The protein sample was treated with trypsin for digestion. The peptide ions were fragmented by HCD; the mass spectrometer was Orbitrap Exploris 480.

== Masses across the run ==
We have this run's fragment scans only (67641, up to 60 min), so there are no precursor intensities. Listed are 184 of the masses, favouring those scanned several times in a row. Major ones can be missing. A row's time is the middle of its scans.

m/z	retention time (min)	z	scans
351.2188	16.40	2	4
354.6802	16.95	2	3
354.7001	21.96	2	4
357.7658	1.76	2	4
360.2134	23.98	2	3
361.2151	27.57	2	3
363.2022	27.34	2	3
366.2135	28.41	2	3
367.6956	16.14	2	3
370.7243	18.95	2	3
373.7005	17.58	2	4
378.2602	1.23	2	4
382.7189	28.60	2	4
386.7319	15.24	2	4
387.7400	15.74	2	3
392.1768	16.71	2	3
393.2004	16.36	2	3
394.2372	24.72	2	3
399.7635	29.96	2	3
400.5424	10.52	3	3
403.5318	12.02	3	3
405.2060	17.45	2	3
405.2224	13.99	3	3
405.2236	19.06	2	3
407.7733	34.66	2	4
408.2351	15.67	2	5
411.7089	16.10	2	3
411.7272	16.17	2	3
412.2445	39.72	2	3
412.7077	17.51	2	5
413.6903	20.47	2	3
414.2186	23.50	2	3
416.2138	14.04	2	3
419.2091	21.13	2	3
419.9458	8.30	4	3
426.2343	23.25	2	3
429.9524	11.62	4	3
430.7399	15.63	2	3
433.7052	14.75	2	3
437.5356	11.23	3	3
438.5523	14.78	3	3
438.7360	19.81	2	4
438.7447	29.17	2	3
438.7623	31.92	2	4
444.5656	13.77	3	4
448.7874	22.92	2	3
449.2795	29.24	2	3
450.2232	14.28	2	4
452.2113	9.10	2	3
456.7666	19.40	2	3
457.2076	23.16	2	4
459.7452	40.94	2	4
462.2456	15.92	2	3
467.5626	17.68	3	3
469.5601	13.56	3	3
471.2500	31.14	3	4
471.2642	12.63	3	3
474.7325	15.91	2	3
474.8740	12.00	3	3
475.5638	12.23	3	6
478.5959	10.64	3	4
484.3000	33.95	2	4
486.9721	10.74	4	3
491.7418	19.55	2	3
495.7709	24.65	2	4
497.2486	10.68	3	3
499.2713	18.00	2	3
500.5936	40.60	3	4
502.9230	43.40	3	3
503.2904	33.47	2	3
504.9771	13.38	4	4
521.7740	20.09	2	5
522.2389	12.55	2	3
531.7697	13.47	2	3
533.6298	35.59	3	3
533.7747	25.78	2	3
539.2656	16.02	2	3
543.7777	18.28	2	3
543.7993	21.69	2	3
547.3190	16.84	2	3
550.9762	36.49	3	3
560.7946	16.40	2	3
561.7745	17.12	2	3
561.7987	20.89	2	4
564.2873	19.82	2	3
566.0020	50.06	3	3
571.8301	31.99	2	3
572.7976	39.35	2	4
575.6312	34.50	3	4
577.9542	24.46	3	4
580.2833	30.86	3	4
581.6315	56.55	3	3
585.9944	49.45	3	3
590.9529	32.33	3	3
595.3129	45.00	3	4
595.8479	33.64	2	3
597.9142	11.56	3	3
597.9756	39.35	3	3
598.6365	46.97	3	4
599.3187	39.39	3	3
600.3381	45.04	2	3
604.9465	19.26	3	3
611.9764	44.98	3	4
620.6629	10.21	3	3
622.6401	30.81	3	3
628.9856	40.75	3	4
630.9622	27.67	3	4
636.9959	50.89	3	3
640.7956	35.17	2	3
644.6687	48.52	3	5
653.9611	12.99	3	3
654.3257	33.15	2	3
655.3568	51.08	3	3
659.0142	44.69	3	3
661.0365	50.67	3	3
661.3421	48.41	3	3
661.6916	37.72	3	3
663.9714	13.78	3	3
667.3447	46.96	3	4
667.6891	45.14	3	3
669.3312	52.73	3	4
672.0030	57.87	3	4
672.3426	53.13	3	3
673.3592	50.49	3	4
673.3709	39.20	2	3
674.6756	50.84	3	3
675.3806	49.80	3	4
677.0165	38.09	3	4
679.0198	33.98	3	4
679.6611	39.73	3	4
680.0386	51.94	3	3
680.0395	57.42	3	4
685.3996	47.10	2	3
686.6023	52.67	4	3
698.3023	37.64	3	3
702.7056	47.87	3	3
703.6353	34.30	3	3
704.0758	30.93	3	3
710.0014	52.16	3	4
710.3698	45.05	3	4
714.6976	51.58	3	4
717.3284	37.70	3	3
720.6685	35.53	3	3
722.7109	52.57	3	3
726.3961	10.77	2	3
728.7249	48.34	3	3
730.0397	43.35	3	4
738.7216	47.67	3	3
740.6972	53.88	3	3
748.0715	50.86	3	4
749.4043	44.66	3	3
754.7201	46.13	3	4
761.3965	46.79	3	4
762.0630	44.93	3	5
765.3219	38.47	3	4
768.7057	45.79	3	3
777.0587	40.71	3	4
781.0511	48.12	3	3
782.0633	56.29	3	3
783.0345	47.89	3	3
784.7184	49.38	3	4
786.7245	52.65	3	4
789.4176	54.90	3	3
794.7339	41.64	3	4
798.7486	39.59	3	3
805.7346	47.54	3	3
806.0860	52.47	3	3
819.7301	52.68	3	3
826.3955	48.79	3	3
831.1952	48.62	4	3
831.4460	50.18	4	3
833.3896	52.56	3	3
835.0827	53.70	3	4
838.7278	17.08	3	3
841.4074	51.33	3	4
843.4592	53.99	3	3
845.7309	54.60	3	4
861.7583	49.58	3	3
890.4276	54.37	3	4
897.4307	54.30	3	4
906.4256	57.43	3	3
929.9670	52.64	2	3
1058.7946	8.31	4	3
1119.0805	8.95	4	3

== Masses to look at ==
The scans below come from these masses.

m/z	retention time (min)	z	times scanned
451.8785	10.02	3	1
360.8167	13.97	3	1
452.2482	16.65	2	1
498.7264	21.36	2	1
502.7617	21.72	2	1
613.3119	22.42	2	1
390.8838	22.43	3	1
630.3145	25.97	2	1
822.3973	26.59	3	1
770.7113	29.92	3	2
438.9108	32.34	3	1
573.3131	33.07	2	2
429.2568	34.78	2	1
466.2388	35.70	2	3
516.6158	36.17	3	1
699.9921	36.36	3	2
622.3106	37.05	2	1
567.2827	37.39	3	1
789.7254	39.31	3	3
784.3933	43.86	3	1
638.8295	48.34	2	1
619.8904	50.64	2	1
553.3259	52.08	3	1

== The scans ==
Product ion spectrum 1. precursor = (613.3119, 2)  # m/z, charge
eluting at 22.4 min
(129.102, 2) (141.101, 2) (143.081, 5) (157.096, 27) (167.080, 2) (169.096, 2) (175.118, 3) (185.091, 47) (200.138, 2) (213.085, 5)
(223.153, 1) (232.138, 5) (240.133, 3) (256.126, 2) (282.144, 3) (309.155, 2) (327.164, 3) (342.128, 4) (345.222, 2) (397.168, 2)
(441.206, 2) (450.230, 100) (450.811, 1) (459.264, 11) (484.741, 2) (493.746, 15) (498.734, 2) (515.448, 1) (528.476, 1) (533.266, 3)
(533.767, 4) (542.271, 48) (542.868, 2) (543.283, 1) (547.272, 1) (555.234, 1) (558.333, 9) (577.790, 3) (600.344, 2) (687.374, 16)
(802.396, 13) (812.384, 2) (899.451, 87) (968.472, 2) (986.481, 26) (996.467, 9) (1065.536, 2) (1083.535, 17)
Best match: AAPSPDEVNIGR, 0.99
Peak assignments: AP-CO internal (141.101); b2 (143.081); PS-CO internal (157.096); PS-H2O internal (167.080); AP internal (169.096); y1 (175.118); PS internal (185.091); PD internal (213.085); y2 (232.138); b3 (240.133); APS internal (256.126); PSP internal (282.144); b4-H2O (309.155); b4 (327.164); PDE internal (342.128); y3 (345.222); PSPD internal (397.168); y8²⁺ (450.230); y4 (459.264); y9-H2O²⁺ (484.741); y9²⁺ (493.746); y10-H2O²⁺ (533.266); y10²⁺ (542.271); PDEVN internal (555.234); y5 (558.333); y11²⁺ (577.790); y6 (687.374); y7 (802.396); y8 (899.451); y9-H2O (968.472); y9 (986.481); y10 (1083.535)

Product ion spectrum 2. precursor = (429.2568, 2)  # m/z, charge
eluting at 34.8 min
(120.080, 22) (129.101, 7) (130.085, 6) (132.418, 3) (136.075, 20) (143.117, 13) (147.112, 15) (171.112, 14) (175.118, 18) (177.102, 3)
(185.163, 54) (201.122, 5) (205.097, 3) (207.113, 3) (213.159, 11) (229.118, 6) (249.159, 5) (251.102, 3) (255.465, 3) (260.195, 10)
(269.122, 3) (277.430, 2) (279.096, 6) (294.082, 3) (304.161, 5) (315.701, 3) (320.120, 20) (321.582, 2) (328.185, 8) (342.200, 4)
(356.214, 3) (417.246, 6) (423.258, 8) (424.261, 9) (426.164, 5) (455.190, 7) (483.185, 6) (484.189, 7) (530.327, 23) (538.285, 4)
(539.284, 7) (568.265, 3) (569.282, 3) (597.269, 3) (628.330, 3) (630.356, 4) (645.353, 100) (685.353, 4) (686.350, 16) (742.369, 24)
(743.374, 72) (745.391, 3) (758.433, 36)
Best match: VLDILER, 0.85; alternatively VLDLIER, 0.05; alternatively VLDLLER, 0.05
Peak assignments for the leading candidate: y1 (175.118); a2 (185.163); LD-CO internal (201.122); b2 (213.159); LD internal (229.118); y2 (304.161); b3 (328.185); LDI internal (342.200); ILE internal (356.214); y3 (417.246); b4-H2O (423.258); y4 (530.327); y5-NH3 (628.330); y5 (645.353); y6 (758.433)

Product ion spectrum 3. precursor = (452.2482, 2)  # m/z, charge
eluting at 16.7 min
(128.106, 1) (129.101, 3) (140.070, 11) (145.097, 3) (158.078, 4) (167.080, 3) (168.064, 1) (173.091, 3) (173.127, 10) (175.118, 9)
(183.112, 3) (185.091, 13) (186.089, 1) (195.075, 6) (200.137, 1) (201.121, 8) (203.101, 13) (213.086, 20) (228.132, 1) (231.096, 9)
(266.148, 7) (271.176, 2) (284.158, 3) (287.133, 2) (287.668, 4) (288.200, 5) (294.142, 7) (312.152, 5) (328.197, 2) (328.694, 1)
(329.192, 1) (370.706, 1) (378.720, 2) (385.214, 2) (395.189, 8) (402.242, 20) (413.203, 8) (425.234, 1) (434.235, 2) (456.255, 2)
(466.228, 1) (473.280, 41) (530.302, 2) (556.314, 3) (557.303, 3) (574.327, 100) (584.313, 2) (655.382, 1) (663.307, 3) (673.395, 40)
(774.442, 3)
Best match: ETVTANLR, 0.99
Peak assignments: TA-CO internal (145.097); TA internal (173.091); TV-CO internal (173.127); y1 (175.118); TV-H2O internal (183.112); NL-CO internal (200.137); TV internal (201.121); a2 (203.101); b2-H2O (213.086); NL internal (228.132); b2 (231.096); y2-NH3 (271.176); TAN internal (287.133); y5²⁺ (287.668); y2 (288.200); b3-H2O (312.152); y6-H2O²⁺ (328.197); y7-H2O²⁺ (378.720); y3-NH3 (385.214); y3 (402.242); b4-H2O (413.203); y4-NH3 (456.255); y4 (473.280); y5-H2O (556.314); y5-NH3 (557.303); y5 (574.327); y6-H2O (655.382); y6 (673.395); y7 (774.442)

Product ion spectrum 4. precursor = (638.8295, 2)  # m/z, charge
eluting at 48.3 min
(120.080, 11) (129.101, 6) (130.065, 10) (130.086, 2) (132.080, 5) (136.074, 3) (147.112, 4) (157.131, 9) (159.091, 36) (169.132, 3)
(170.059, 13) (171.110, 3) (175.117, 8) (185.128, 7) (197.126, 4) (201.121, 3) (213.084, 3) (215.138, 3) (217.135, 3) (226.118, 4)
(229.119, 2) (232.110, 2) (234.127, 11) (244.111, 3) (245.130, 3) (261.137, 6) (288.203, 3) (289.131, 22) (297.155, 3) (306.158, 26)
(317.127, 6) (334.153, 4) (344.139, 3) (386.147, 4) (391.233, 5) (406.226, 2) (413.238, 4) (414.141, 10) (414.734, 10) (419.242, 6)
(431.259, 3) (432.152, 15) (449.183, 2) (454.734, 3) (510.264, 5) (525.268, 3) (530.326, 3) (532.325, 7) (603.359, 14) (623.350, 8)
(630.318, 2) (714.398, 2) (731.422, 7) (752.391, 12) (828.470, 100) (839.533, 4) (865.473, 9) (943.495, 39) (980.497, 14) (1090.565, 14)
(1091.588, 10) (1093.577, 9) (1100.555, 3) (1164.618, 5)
Best match: WFDPQAIMLR, 0.99
Peak assignments: imm. F (120.080); imm. W (159.091); y1 (175.117); DP internal (213.084); IM-CO internal (217.135); PQ internal (226.118); IM internal (245.130); y2 (288.203); PQA internal (297.155); a2 (306.158); b2 (334.153); y7-NH3²⁺ (406.226); y7²⁺ (414.734); y3 (419.242); b3 (449.183); y4 (532.325); y5 (603.359); precursor-NH3²⁺ (630.318); y6-NH3 (714.398); y6 (731.422); y7 (828.470); y8 (943.495); y9 (1090.565)
Looks chimeric with: LALDIEIATYR (2+), giving b2 (185.128); b4 (413.238); y4 (510.264); y5 (623.350); y6 (752.391); y7 (865.473); y8 (980.497); y9 (1093.577); y10 (1164.618)

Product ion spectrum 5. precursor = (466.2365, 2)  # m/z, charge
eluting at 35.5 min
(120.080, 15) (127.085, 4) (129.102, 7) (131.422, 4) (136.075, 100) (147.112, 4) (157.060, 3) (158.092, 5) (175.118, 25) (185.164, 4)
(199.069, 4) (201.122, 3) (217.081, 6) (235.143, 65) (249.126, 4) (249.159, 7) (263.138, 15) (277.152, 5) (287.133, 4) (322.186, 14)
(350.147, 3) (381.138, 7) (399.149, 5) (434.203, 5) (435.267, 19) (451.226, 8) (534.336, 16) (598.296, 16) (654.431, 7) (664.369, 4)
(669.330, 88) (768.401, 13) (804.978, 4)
Best match: YVAFFER, 0.98
Peak assignments: imm. F (120.080); imm. Y (136.075); y1-NH3 (158.092); y1 (175.118); a2 (235.143); b2 (263.138); y2-NH3 (287.133); y3-NH3 (434.203); y3 (451.226); y4 (598.296); y5 (669.330); y6 (768.401)

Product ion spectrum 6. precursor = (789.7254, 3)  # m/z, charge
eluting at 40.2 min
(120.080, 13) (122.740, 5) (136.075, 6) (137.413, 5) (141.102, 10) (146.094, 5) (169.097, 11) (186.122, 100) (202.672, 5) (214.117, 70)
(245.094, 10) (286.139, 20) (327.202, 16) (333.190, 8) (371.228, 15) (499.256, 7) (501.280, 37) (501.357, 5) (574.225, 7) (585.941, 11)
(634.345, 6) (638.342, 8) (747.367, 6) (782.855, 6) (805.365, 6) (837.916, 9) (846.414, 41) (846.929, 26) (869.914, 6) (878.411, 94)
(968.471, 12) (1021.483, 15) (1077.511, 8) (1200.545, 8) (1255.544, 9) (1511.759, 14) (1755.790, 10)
Best match: NVIGDIPM(ox)SGGQTLAQMHPAWK, 0.85
Peak assignments: PA-CO internal (141.102); PA internal (169.097); a2 (186.122); b2 (214.117); PM(ox) internal (245.094); IGD internal (286.139); b3 (327.202); y2 (333.190); b5 (499.256); y4 (501.280); PM(ox)SGGQ internal (574.225); y5 (638.342); y14-H2O²⁺ (747.367); y16-CH4SO²⁺ (846.414); y16-NH3²⁺ (869.914); y16²⁺ (878.411); y8 (968.471); y20²⁺ (1077.511); y14 (1511.759); y16 (1755.790)

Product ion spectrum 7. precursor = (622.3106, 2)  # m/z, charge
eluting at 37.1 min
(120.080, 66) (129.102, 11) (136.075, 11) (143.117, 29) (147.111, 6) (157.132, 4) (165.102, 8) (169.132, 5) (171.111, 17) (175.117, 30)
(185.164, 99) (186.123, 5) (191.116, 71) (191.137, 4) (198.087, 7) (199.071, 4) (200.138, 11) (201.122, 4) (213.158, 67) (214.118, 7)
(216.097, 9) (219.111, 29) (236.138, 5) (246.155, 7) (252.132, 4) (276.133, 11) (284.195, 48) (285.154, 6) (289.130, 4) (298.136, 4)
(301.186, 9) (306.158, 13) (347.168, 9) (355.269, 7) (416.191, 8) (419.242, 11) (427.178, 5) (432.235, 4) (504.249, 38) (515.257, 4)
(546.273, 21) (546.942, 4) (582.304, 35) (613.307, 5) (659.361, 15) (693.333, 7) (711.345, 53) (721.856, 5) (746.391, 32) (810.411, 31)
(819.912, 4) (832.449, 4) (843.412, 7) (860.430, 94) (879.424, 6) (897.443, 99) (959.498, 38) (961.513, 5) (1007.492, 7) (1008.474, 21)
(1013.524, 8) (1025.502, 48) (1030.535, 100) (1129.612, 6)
Best match: AFQSVEYIMR, 0.99
Peak assignments: imm. F (120.080); imm. Y (136.075); y1 (175.117); a2 (191.116); QS-H2O internal (198.087); QS internal (216.097); b2 (219.111); FQ internal (276.133); y2-NH3 (289.130); y2 (306.158); b3 (347.168); b4-H2O (416.191); y3 (419.242); y8-H2O²⁺ (504.249); b5-H2O (515.257); y4 (582.304); precursor-H2O²⁺ (613.307); y5-H2O (693.333); y5 (711.345); y6 (810.411); y7 (897.443); y8-H2O (1007.492); y8-NH3 (1008.474); y8 (1025.502)

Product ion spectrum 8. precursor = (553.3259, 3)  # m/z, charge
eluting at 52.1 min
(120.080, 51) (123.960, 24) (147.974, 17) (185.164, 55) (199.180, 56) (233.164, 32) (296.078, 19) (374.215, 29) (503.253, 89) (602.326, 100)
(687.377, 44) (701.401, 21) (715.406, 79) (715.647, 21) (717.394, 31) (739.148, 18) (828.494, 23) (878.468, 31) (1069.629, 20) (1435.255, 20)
Best match: VLFTQAGLLLVEQAR, 0.99
Peak assignments: imm. F (120.080); a2 (185.164); y3 (374.215); y4 (503.253); y5 (602.326); y6 (715.406); b7 (717.394); y7 (828.494); y10 (1069.629)

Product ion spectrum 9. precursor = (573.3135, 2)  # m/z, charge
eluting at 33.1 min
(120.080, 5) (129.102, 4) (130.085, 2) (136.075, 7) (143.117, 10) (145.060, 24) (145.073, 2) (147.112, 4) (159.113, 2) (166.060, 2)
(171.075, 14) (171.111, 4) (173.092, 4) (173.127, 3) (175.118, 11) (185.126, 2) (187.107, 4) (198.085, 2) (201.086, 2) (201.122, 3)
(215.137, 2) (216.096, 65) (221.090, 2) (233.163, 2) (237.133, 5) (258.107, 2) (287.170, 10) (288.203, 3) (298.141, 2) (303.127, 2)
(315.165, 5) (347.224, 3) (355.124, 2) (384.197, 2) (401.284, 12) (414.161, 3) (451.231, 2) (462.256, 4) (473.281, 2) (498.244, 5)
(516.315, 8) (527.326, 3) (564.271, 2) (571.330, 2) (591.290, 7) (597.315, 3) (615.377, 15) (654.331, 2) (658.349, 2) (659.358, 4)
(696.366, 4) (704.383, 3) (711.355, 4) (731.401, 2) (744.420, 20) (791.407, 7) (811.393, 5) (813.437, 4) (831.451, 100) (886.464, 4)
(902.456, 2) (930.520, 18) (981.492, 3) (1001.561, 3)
Best match: SGAVSEVDLLR, 0.99
Peak assignments: AV-CO internal (143.117); b2 (145.060); VS-CO internal (159.113); AV internal (171.111); y1 (175.118); VS internal (187.107); b3-H2O (198.085); b3 (216.096); a4 (287.170); y2 (288.203); b4 (315.165); y3 (401.284); y4 (516.315); y5 (615.377); y6 (744.420); y7-H2O (813.437); y7 (831.451); y8 (930.520); y9 (1001.561)

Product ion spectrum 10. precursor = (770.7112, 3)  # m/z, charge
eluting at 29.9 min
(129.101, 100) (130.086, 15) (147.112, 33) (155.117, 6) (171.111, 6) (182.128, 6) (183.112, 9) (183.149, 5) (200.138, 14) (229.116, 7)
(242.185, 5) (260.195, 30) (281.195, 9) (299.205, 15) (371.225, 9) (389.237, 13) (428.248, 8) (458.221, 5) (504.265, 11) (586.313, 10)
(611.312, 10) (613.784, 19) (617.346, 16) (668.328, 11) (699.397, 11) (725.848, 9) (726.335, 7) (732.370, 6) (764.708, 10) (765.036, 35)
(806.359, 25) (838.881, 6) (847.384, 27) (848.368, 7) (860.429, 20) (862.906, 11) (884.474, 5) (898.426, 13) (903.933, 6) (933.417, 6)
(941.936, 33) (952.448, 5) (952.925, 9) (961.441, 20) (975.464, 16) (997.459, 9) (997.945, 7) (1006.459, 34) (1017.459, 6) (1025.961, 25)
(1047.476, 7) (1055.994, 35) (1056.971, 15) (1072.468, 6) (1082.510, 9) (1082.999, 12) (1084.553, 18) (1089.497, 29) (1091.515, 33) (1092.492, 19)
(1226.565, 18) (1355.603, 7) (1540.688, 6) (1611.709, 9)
Best match: KAVESAIANAEHNDGADIDELK, 0.99
Peak assignments: y1-H2O (129.101); y1-NH3 (130.086); y1 (147.112); AV internal (171.111); b2-H2O (182.128); b2-NH3 (183.112); b2 (200.138); VE internal (229.116); y2-H2O (242.185); y2 (260.195); b3-H2O (281.195); b3 (299.205); y3-H2O (371.225); y3 (389.237); b4 (428.248); y4 (504.265); b6 (586.313); b12²⁺ (611.312); y11²⁺ (613.784); y5 (617.346); b13²⁺ (668.328); b7 (699.397); b14²⁺ (725.848); y6 (732.370); precursor-H2O³⁺ (764.708); precursor-NH3³⁺ (765.036); y15²⁺ (806.359); b17-NH3²⁺ (838.881); b17²⁺ (847.384); y8 (860.429); y16²⁺ (862.906); b9 (884.474); y17²⁺ (898.426); b18²⁺ (903.933); y18-NH3²⁺ (933.417); y18²⁺ (941.936); b19-H2O²⁺ (952.448); b19-NH3²⁺ (952.925); b19²⁺ (961.441); y9 (975.464); y19-H2O²⁺ (997.459); y19-NH3²⁺ (997.945); y19²⁺ (1006.459); b20-NH3²⁺ (1017.459); b20²⁺ (1025.961); y20-NH3²⁺ (1047.476); y20²⁺ (1055.994); y10-NH3 (1072.468); b21²⁺ (1082.510); y21-NH3²⁺ (1082.999); b11 (1084.553); y10 (1089.497); y21²⁺ (1091.515); y11 (1226.565); y12 (1355.603); y14 (1540.688); y15 (1611.709)

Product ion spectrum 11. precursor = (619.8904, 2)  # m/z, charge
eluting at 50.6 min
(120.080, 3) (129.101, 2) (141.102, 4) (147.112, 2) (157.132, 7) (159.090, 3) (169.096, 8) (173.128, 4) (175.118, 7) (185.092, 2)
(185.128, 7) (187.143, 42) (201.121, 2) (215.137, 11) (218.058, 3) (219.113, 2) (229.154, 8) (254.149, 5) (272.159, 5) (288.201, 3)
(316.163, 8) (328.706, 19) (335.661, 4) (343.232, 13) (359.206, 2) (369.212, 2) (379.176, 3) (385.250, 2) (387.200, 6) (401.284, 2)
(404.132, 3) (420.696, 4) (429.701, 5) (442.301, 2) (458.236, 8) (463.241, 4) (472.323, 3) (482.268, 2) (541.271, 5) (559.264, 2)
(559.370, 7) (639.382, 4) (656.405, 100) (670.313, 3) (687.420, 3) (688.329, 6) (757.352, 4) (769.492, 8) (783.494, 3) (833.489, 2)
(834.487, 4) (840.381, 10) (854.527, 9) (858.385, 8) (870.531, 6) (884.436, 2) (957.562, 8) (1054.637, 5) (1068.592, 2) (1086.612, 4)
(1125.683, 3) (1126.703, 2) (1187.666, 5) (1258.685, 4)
Best match: IASIADLLVPVK, 0.99
Peak assignments: y1-H2O (129.101); y1 (147.112); a2 (157.132); b2 (185.128); y2-NH3 (229.154); b3-H2O (254.149); b3 (272.159); y3 (343.232); y4 (442.301); y7 (783.494); y8 (854.527); y10 (1054.637); y11 (1125.683)

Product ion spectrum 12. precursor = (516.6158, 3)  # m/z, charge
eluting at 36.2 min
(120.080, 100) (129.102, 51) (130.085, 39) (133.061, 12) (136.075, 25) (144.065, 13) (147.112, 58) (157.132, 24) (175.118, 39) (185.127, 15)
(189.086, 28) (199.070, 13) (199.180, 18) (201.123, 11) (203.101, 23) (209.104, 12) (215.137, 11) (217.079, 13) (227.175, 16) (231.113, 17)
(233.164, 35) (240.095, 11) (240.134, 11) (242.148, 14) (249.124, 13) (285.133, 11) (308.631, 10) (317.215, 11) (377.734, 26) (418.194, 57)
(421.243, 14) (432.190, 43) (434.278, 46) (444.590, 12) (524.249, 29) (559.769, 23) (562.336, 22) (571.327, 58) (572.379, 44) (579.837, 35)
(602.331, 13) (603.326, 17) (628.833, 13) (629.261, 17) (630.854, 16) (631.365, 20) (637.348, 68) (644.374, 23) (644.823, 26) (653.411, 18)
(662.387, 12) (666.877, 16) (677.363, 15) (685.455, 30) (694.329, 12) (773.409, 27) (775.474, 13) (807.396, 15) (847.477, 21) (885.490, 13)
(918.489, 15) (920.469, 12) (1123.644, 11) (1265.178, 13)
Best match: DTAHFGPHLAALGLK, 0.99
Peak assignments: imm. F (120.080); y1-H2O (129.102); y1-NH3 (130.085); y1 (147.112); a2 (189.086); b2-H2O (199.070); b2 (217.079); ALG internal (242.148); y3 (317.215); b8²⁺ (432.190); y13³⁺ (444.590); b10²⁺ (524.249); b11²⁺ (559.769); y11²⁺ (562.336); y6 (572.379); b6 (629.261); y12²⁺ (630.854); b13²⁺ (644.823); y7 (685.455); y11 (1123.644)

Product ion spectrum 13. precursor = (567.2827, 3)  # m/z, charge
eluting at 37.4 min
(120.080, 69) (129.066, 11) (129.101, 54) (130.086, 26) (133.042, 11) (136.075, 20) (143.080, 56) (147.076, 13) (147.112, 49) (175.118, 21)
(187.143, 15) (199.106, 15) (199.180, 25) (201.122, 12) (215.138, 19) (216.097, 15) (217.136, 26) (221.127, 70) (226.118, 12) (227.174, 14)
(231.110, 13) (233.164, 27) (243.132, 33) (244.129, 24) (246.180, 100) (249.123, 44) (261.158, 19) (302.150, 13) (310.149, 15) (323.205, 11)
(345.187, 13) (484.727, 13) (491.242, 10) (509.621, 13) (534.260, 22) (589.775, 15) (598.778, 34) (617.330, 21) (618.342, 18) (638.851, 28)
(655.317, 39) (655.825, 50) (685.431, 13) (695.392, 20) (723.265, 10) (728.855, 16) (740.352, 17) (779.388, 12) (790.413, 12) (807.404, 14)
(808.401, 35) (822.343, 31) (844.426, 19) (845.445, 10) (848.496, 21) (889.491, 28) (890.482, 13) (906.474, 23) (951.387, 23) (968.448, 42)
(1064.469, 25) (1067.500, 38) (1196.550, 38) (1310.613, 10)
Best match: AATFIEVC(cam)GDKFDVK, 0.99
Peak assignments: imm. F (120.080); y1-H2O (129.101); y1-NH3 (130.086); imm. C(cam) (133.042); b2 (143.080); y1 (147.112); IE-CO internal (215.138); TF-CO internal (221.127); b3-H2O (226.118); TF-H2O internal (231.110); FI-CO internal (233.164); IE internal (243.132); b3 (244.129); y2 (246.180); TF internal (249.123); FI internal (261.158); y8²⁺ (484.727); y4-NH3 (491.242); y9²⁺ (534.260); y10-H2O²⁺ (589.775); y10²⁺ (598.778); y11²⁺ (655.317); y12²⁺ (728.855); y13²⁺ (779.388); y7-H2O (790.413); y7 (808.401); y8 (968.448); b10 (1064.469); y9 (1067.500); y10 (1196.550)

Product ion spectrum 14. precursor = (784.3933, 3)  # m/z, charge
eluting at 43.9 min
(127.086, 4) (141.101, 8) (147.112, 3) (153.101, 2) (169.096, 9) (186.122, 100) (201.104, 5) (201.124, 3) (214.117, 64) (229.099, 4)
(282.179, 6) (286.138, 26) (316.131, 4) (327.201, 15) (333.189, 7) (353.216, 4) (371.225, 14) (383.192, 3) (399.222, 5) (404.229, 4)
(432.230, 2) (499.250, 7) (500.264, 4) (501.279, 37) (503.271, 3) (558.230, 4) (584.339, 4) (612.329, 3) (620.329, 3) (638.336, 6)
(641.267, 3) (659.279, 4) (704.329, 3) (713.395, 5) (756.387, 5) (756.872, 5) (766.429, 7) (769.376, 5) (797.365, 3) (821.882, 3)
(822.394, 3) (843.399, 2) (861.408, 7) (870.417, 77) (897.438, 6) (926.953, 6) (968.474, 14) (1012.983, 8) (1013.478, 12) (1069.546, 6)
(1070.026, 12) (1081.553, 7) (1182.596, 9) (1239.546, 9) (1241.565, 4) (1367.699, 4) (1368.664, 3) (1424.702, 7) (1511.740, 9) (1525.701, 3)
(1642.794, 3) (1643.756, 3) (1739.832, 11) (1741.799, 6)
Compared with scan 6, the neutral mass is about 16.00 Da lighter. Shared peaks include that scan's b2, b3, b5, y2, y4, y5, y8 and y14. Moved by the same mass, divided by the ion's charge: scan 6's y16²⁺ to 870.417.
Best match: NVIGDIPMSGGQTLAQMHPAWK, 0.99
Peak assignments: PA-CO internal (141.101); y1 (147.112); PA internal (169.096); a2 (186.122); PM-CO internal (201.104); b2 (214.117); PM internal (229.099); IGD internal (286.138); PMS internal (316.131); b3 (327.201); y2 (333.189); GDIP internal (383.192); IGDI internal (399.222); y3 (404.229); b5 (499.250); y4 (501.279); PMSGGQ internal (558.230); a6 (584.339); b6 (612.329); y5 (638.336); y13-NH3²⁺ (704.329); y6 (769.376); y15²⁺ (821.882); y16-H2O²⁺ (861.408); y16²⁺ (870.417); y7 (897.438); y17²⁺ (926.953); y8 (968.474); y19²⁺ (1012.983); y19²⁺ iso1 (1013.478); y9 (1081.553); y10 (1182.596); y12 (1367.699); y13 (1424.702); y14 (1511.740); y15 (1642.794); y16 (1739.832)

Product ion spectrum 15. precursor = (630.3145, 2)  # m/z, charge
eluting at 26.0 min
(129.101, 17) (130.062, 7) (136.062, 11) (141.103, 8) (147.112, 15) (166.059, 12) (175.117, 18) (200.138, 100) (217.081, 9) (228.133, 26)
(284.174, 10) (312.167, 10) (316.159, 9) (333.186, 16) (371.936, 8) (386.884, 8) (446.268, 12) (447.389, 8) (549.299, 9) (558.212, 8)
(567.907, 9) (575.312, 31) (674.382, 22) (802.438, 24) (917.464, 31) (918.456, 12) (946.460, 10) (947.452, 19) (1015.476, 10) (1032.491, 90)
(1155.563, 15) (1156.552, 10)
Best match: NLDDQVELGTR, 0.99
Peak assignments: y1 (175.117); a2 (200.138); b2 (228.133); y3-NH3 (316.159); y3 (333.186); y4 (446.268); y5 (575.312); y6 (674.382); y7 (802.438); y8 (917.464); y9 (1032.491)

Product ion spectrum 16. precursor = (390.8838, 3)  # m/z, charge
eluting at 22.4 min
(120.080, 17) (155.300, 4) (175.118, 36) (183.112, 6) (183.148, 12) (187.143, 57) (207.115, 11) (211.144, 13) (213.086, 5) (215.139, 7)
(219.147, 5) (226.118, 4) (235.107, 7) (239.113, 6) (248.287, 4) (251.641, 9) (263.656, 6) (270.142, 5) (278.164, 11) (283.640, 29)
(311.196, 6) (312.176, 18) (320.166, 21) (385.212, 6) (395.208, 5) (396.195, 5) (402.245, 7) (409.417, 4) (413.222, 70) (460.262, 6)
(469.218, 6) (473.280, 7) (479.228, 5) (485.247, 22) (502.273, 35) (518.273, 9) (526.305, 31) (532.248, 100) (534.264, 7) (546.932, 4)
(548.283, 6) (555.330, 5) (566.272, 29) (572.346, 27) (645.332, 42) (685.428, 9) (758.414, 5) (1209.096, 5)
Best match: RYPDLLTHR, 0.99
Peak assignments: y1 (175.118); LT-CO internal (187.143); y3²⁺ (207.115); PD internal (213.086); LT internal (215.139); TH internal (239.113); y4²⁺ (263.656); y5-H2O²⁺ (311.196); y2 (312.176); b2 (320.166); y3-H2O (395.208); y3-NH3 (396.195); y3 (413.222); y4 (526.305); b4 (532.248); b5 (645.332); b6 (758.414)

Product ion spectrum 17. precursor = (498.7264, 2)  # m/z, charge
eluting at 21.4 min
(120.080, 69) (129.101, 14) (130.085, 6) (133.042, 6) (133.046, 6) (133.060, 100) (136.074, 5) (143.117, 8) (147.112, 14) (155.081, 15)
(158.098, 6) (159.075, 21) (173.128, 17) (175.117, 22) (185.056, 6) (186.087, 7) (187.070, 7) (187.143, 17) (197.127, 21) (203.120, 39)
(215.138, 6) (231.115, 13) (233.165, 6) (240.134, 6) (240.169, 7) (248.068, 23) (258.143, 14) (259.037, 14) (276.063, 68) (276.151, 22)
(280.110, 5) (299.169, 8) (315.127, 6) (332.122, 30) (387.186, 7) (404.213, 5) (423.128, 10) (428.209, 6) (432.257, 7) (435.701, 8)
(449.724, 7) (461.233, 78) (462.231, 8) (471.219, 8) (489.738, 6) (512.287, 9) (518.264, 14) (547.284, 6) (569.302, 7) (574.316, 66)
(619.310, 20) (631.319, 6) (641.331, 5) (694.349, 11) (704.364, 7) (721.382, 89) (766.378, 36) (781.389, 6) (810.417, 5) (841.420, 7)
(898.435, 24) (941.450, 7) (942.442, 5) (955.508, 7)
Best match: DC(cam)FLGQEK, 0.99
Peak assignments: imm. F (120.080); y1-H2O (129.101); y1-NH3 (130.085); imm. C(cam) (133.042); y1 (147.112); GQ internal (186.087); a2 (248.068); y2-H2O (258.143); b2 (276.063); y2 (276.151); LGQ internal (299.169); GQE internal (315.127); y3-NH3 (387.186); y3 (404.213); b3 (423.128); LGQE internal (428.209); y4 (461.233); y5 (574.316); y6 (721.382)

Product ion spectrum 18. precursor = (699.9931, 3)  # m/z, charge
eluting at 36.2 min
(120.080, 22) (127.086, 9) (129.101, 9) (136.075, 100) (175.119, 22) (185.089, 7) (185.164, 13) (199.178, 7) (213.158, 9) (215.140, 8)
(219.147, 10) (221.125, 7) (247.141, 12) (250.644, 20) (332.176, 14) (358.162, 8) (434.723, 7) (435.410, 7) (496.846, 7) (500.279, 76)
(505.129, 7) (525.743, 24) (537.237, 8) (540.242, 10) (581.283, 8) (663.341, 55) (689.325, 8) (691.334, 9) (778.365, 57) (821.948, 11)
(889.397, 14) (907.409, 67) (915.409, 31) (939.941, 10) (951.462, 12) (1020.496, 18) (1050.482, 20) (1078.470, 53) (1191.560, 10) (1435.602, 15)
Best match: AMQIHGGYGYLEDYPVER, 0.90
Peak assignments: imm. Y (136.075); y1 (175.119); y4²⁺ (250.644); y5²⁺ (332.176); y4 (500.279); b5 (581.283); y5 (663.341); y6 (778.365); y7-H2O (889.397); y7 (907.409); b9 (915.409); y16-NH3²⁺ (939.941); y8 (1020.496); a10 (1050.482); b10 (1078.470); b11 (1191.560)

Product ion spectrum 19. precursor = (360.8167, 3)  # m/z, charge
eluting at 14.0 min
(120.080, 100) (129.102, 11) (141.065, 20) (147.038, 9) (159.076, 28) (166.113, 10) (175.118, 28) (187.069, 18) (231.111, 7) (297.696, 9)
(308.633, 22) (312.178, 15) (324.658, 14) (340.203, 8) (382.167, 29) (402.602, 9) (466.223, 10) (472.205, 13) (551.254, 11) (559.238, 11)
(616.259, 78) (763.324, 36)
Best match: MGEFGSC(cam)HR, 0.99
Peak assignments: imm. F (120.080); GE-CO internal (159.076); y1 (175.118); GE internal (187.069); y5²⁺ (308.633); y2 (312.178); y6²⁺ (382.167); y3 (472.205); y4 (559.238); y5 (616.259); y6 (763.324)

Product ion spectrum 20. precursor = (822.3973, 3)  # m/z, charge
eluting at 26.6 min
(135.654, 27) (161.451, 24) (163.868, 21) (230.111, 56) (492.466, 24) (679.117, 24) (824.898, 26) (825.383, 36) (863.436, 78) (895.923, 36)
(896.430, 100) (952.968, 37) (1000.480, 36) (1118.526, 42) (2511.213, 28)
Best match: TQSSASLAASYAAQQHPQAAASYR, 0.60
Peak assignments: b2 (230.111); y15²⁺ (824.898); y8 (863.436); y17²⁺ (895.923); y9 (1000.480); y22²⁺ (1118.526)

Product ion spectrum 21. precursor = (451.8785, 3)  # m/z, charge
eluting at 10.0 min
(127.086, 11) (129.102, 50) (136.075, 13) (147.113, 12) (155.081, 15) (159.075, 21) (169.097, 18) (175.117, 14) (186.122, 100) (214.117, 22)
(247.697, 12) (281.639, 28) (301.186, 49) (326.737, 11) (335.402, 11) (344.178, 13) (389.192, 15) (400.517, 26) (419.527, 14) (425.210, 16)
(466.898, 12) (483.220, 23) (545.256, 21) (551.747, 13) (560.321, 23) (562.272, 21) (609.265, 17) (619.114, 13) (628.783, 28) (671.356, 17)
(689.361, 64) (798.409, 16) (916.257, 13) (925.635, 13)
Best match: PGPHHEHHYSR, 0.99
Peak assignments: a2 (127.086); imm. Y (136.075); b2 (155.081); y1 (175.117); y4²⁺ (281.639); b4 (389.192); y9³⁺ (400.517); y10³⁺ (419.527); y3 (425.210); y7²⁺ (483.220); y8²⁺ (551.747); y4 (562.272); y10²⁺ (628.783)

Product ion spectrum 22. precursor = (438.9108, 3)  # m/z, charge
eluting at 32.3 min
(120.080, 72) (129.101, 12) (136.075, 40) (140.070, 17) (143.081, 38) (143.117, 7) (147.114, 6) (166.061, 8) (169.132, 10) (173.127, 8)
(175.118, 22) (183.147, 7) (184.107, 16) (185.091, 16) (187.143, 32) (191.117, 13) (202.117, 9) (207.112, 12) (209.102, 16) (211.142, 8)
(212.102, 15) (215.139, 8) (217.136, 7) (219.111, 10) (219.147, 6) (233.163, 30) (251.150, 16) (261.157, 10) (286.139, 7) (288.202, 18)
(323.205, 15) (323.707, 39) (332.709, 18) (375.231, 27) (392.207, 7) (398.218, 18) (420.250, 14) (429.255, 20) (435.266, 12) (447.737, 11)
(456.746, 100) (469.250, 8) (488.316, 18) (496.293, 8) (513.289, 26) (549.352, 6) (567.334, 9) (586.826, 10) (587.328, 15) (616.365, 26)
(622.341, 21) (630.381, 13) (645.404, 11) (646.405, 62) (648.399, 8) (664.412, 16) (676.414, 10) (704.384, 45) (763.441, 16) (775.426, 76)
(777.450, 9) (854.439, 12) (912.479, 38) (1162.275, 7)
Best match: AAFIHASEISLR, 0.99
Peak assignments: imm. F (120.080); b2 (143.081); y1 (175.118); AF-CO internal (191.117); HA internal (209.102); AF internal (219.111); FI-CO internal (233.163); IH internal (251.150); FI internal (261.157); y2 (288.202); y3 (375.231); FIH internal (398.218); y8-H2O²⁺ (447.737); y8²⁺ (456.746); AFIH internal (469.250); y4 (488.316); y9²⁺ (513.289); y10²⁺ (586.826); y11²⁺ (622.341); y6 (704.384); y7 (775.426); y8 (912.479)

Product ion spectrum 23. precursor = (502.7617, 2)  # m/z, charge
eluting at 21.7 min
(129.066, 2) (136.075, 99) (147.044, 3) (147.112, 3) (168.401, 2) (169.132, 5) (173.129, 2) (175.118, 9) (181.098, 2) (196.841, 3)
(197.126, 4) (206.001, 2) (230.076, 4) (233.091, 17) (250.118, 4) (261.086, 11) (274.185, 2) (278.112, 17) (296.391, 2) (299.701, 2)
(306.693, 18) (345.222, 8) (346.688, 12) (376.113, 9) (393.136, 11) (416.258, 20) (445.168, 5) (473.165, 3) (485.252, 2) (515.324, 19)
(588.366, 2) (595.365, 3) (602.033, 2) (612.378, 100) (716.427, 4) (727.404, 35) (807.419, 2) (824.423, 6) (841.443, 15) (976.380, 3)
Best match: YNDPVAAVR, 0.99
Peak assignments: imm. Y (136.075); PV-CO internal (169.132); y1 (175.118); PV internal (197.126); ND internal (230.076); a2 (250.118); b2-NH3 (261.086); y2 (274.185); b2 (278.112); y6²⁺ (306.693); y3 (345.222); b3-NH3 (376.113); b3 (393.136); y4 (416.258); b4-NH3 (473.165); y5 (515.324); y6 (612.378); y7 (727.404); y8-NH3 (824.423); y8 (841.443)

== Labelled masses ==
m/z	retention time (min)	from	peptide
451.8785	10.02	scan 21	PGPHHEHHYSR
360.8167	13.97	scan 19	MGEFGSC(cam)HR
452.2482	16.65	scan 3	ETVTANLR
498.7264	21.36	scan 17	DC(cam)FLGQEK
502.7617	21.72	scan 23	YNDPVAAVR
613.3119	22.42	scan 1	AAPSPDEVNIGR
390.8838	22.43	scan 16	RYPDLLTHR
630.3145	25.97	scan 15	NLDDQVELGTR
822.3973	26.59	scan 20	TQSSASLAASYAAQQHPQAAASYR (uncertain)
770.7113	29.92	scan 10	KAVESAIANAEHNDGADIDELK
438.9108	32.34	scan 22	AAFIHASEISLR
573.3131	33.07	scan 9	SGAVSEVDLLR
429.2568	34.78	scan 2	VLDILER
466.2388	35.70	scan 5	YVAFFER
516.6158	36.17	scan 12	DTAHFGPHLAALGLK
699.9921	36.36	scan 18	AMQIHGGYGYLEDYPVER
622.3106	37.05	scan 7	AFQSVEYIMR
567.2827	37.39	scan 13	AATFIEVC(cam)GDKFDVK
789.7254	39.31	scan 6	NVIGDIPM(ox)SGGQTLAQMHPAWK
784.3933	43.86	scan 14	NVIGDIPMSGGQTLAQMHPAWK
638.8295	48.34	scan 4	WFDPQAIMLR
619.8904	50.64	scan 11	IASIADLLVPVK
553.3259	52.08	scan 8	VLFTQAGLLLVEQAR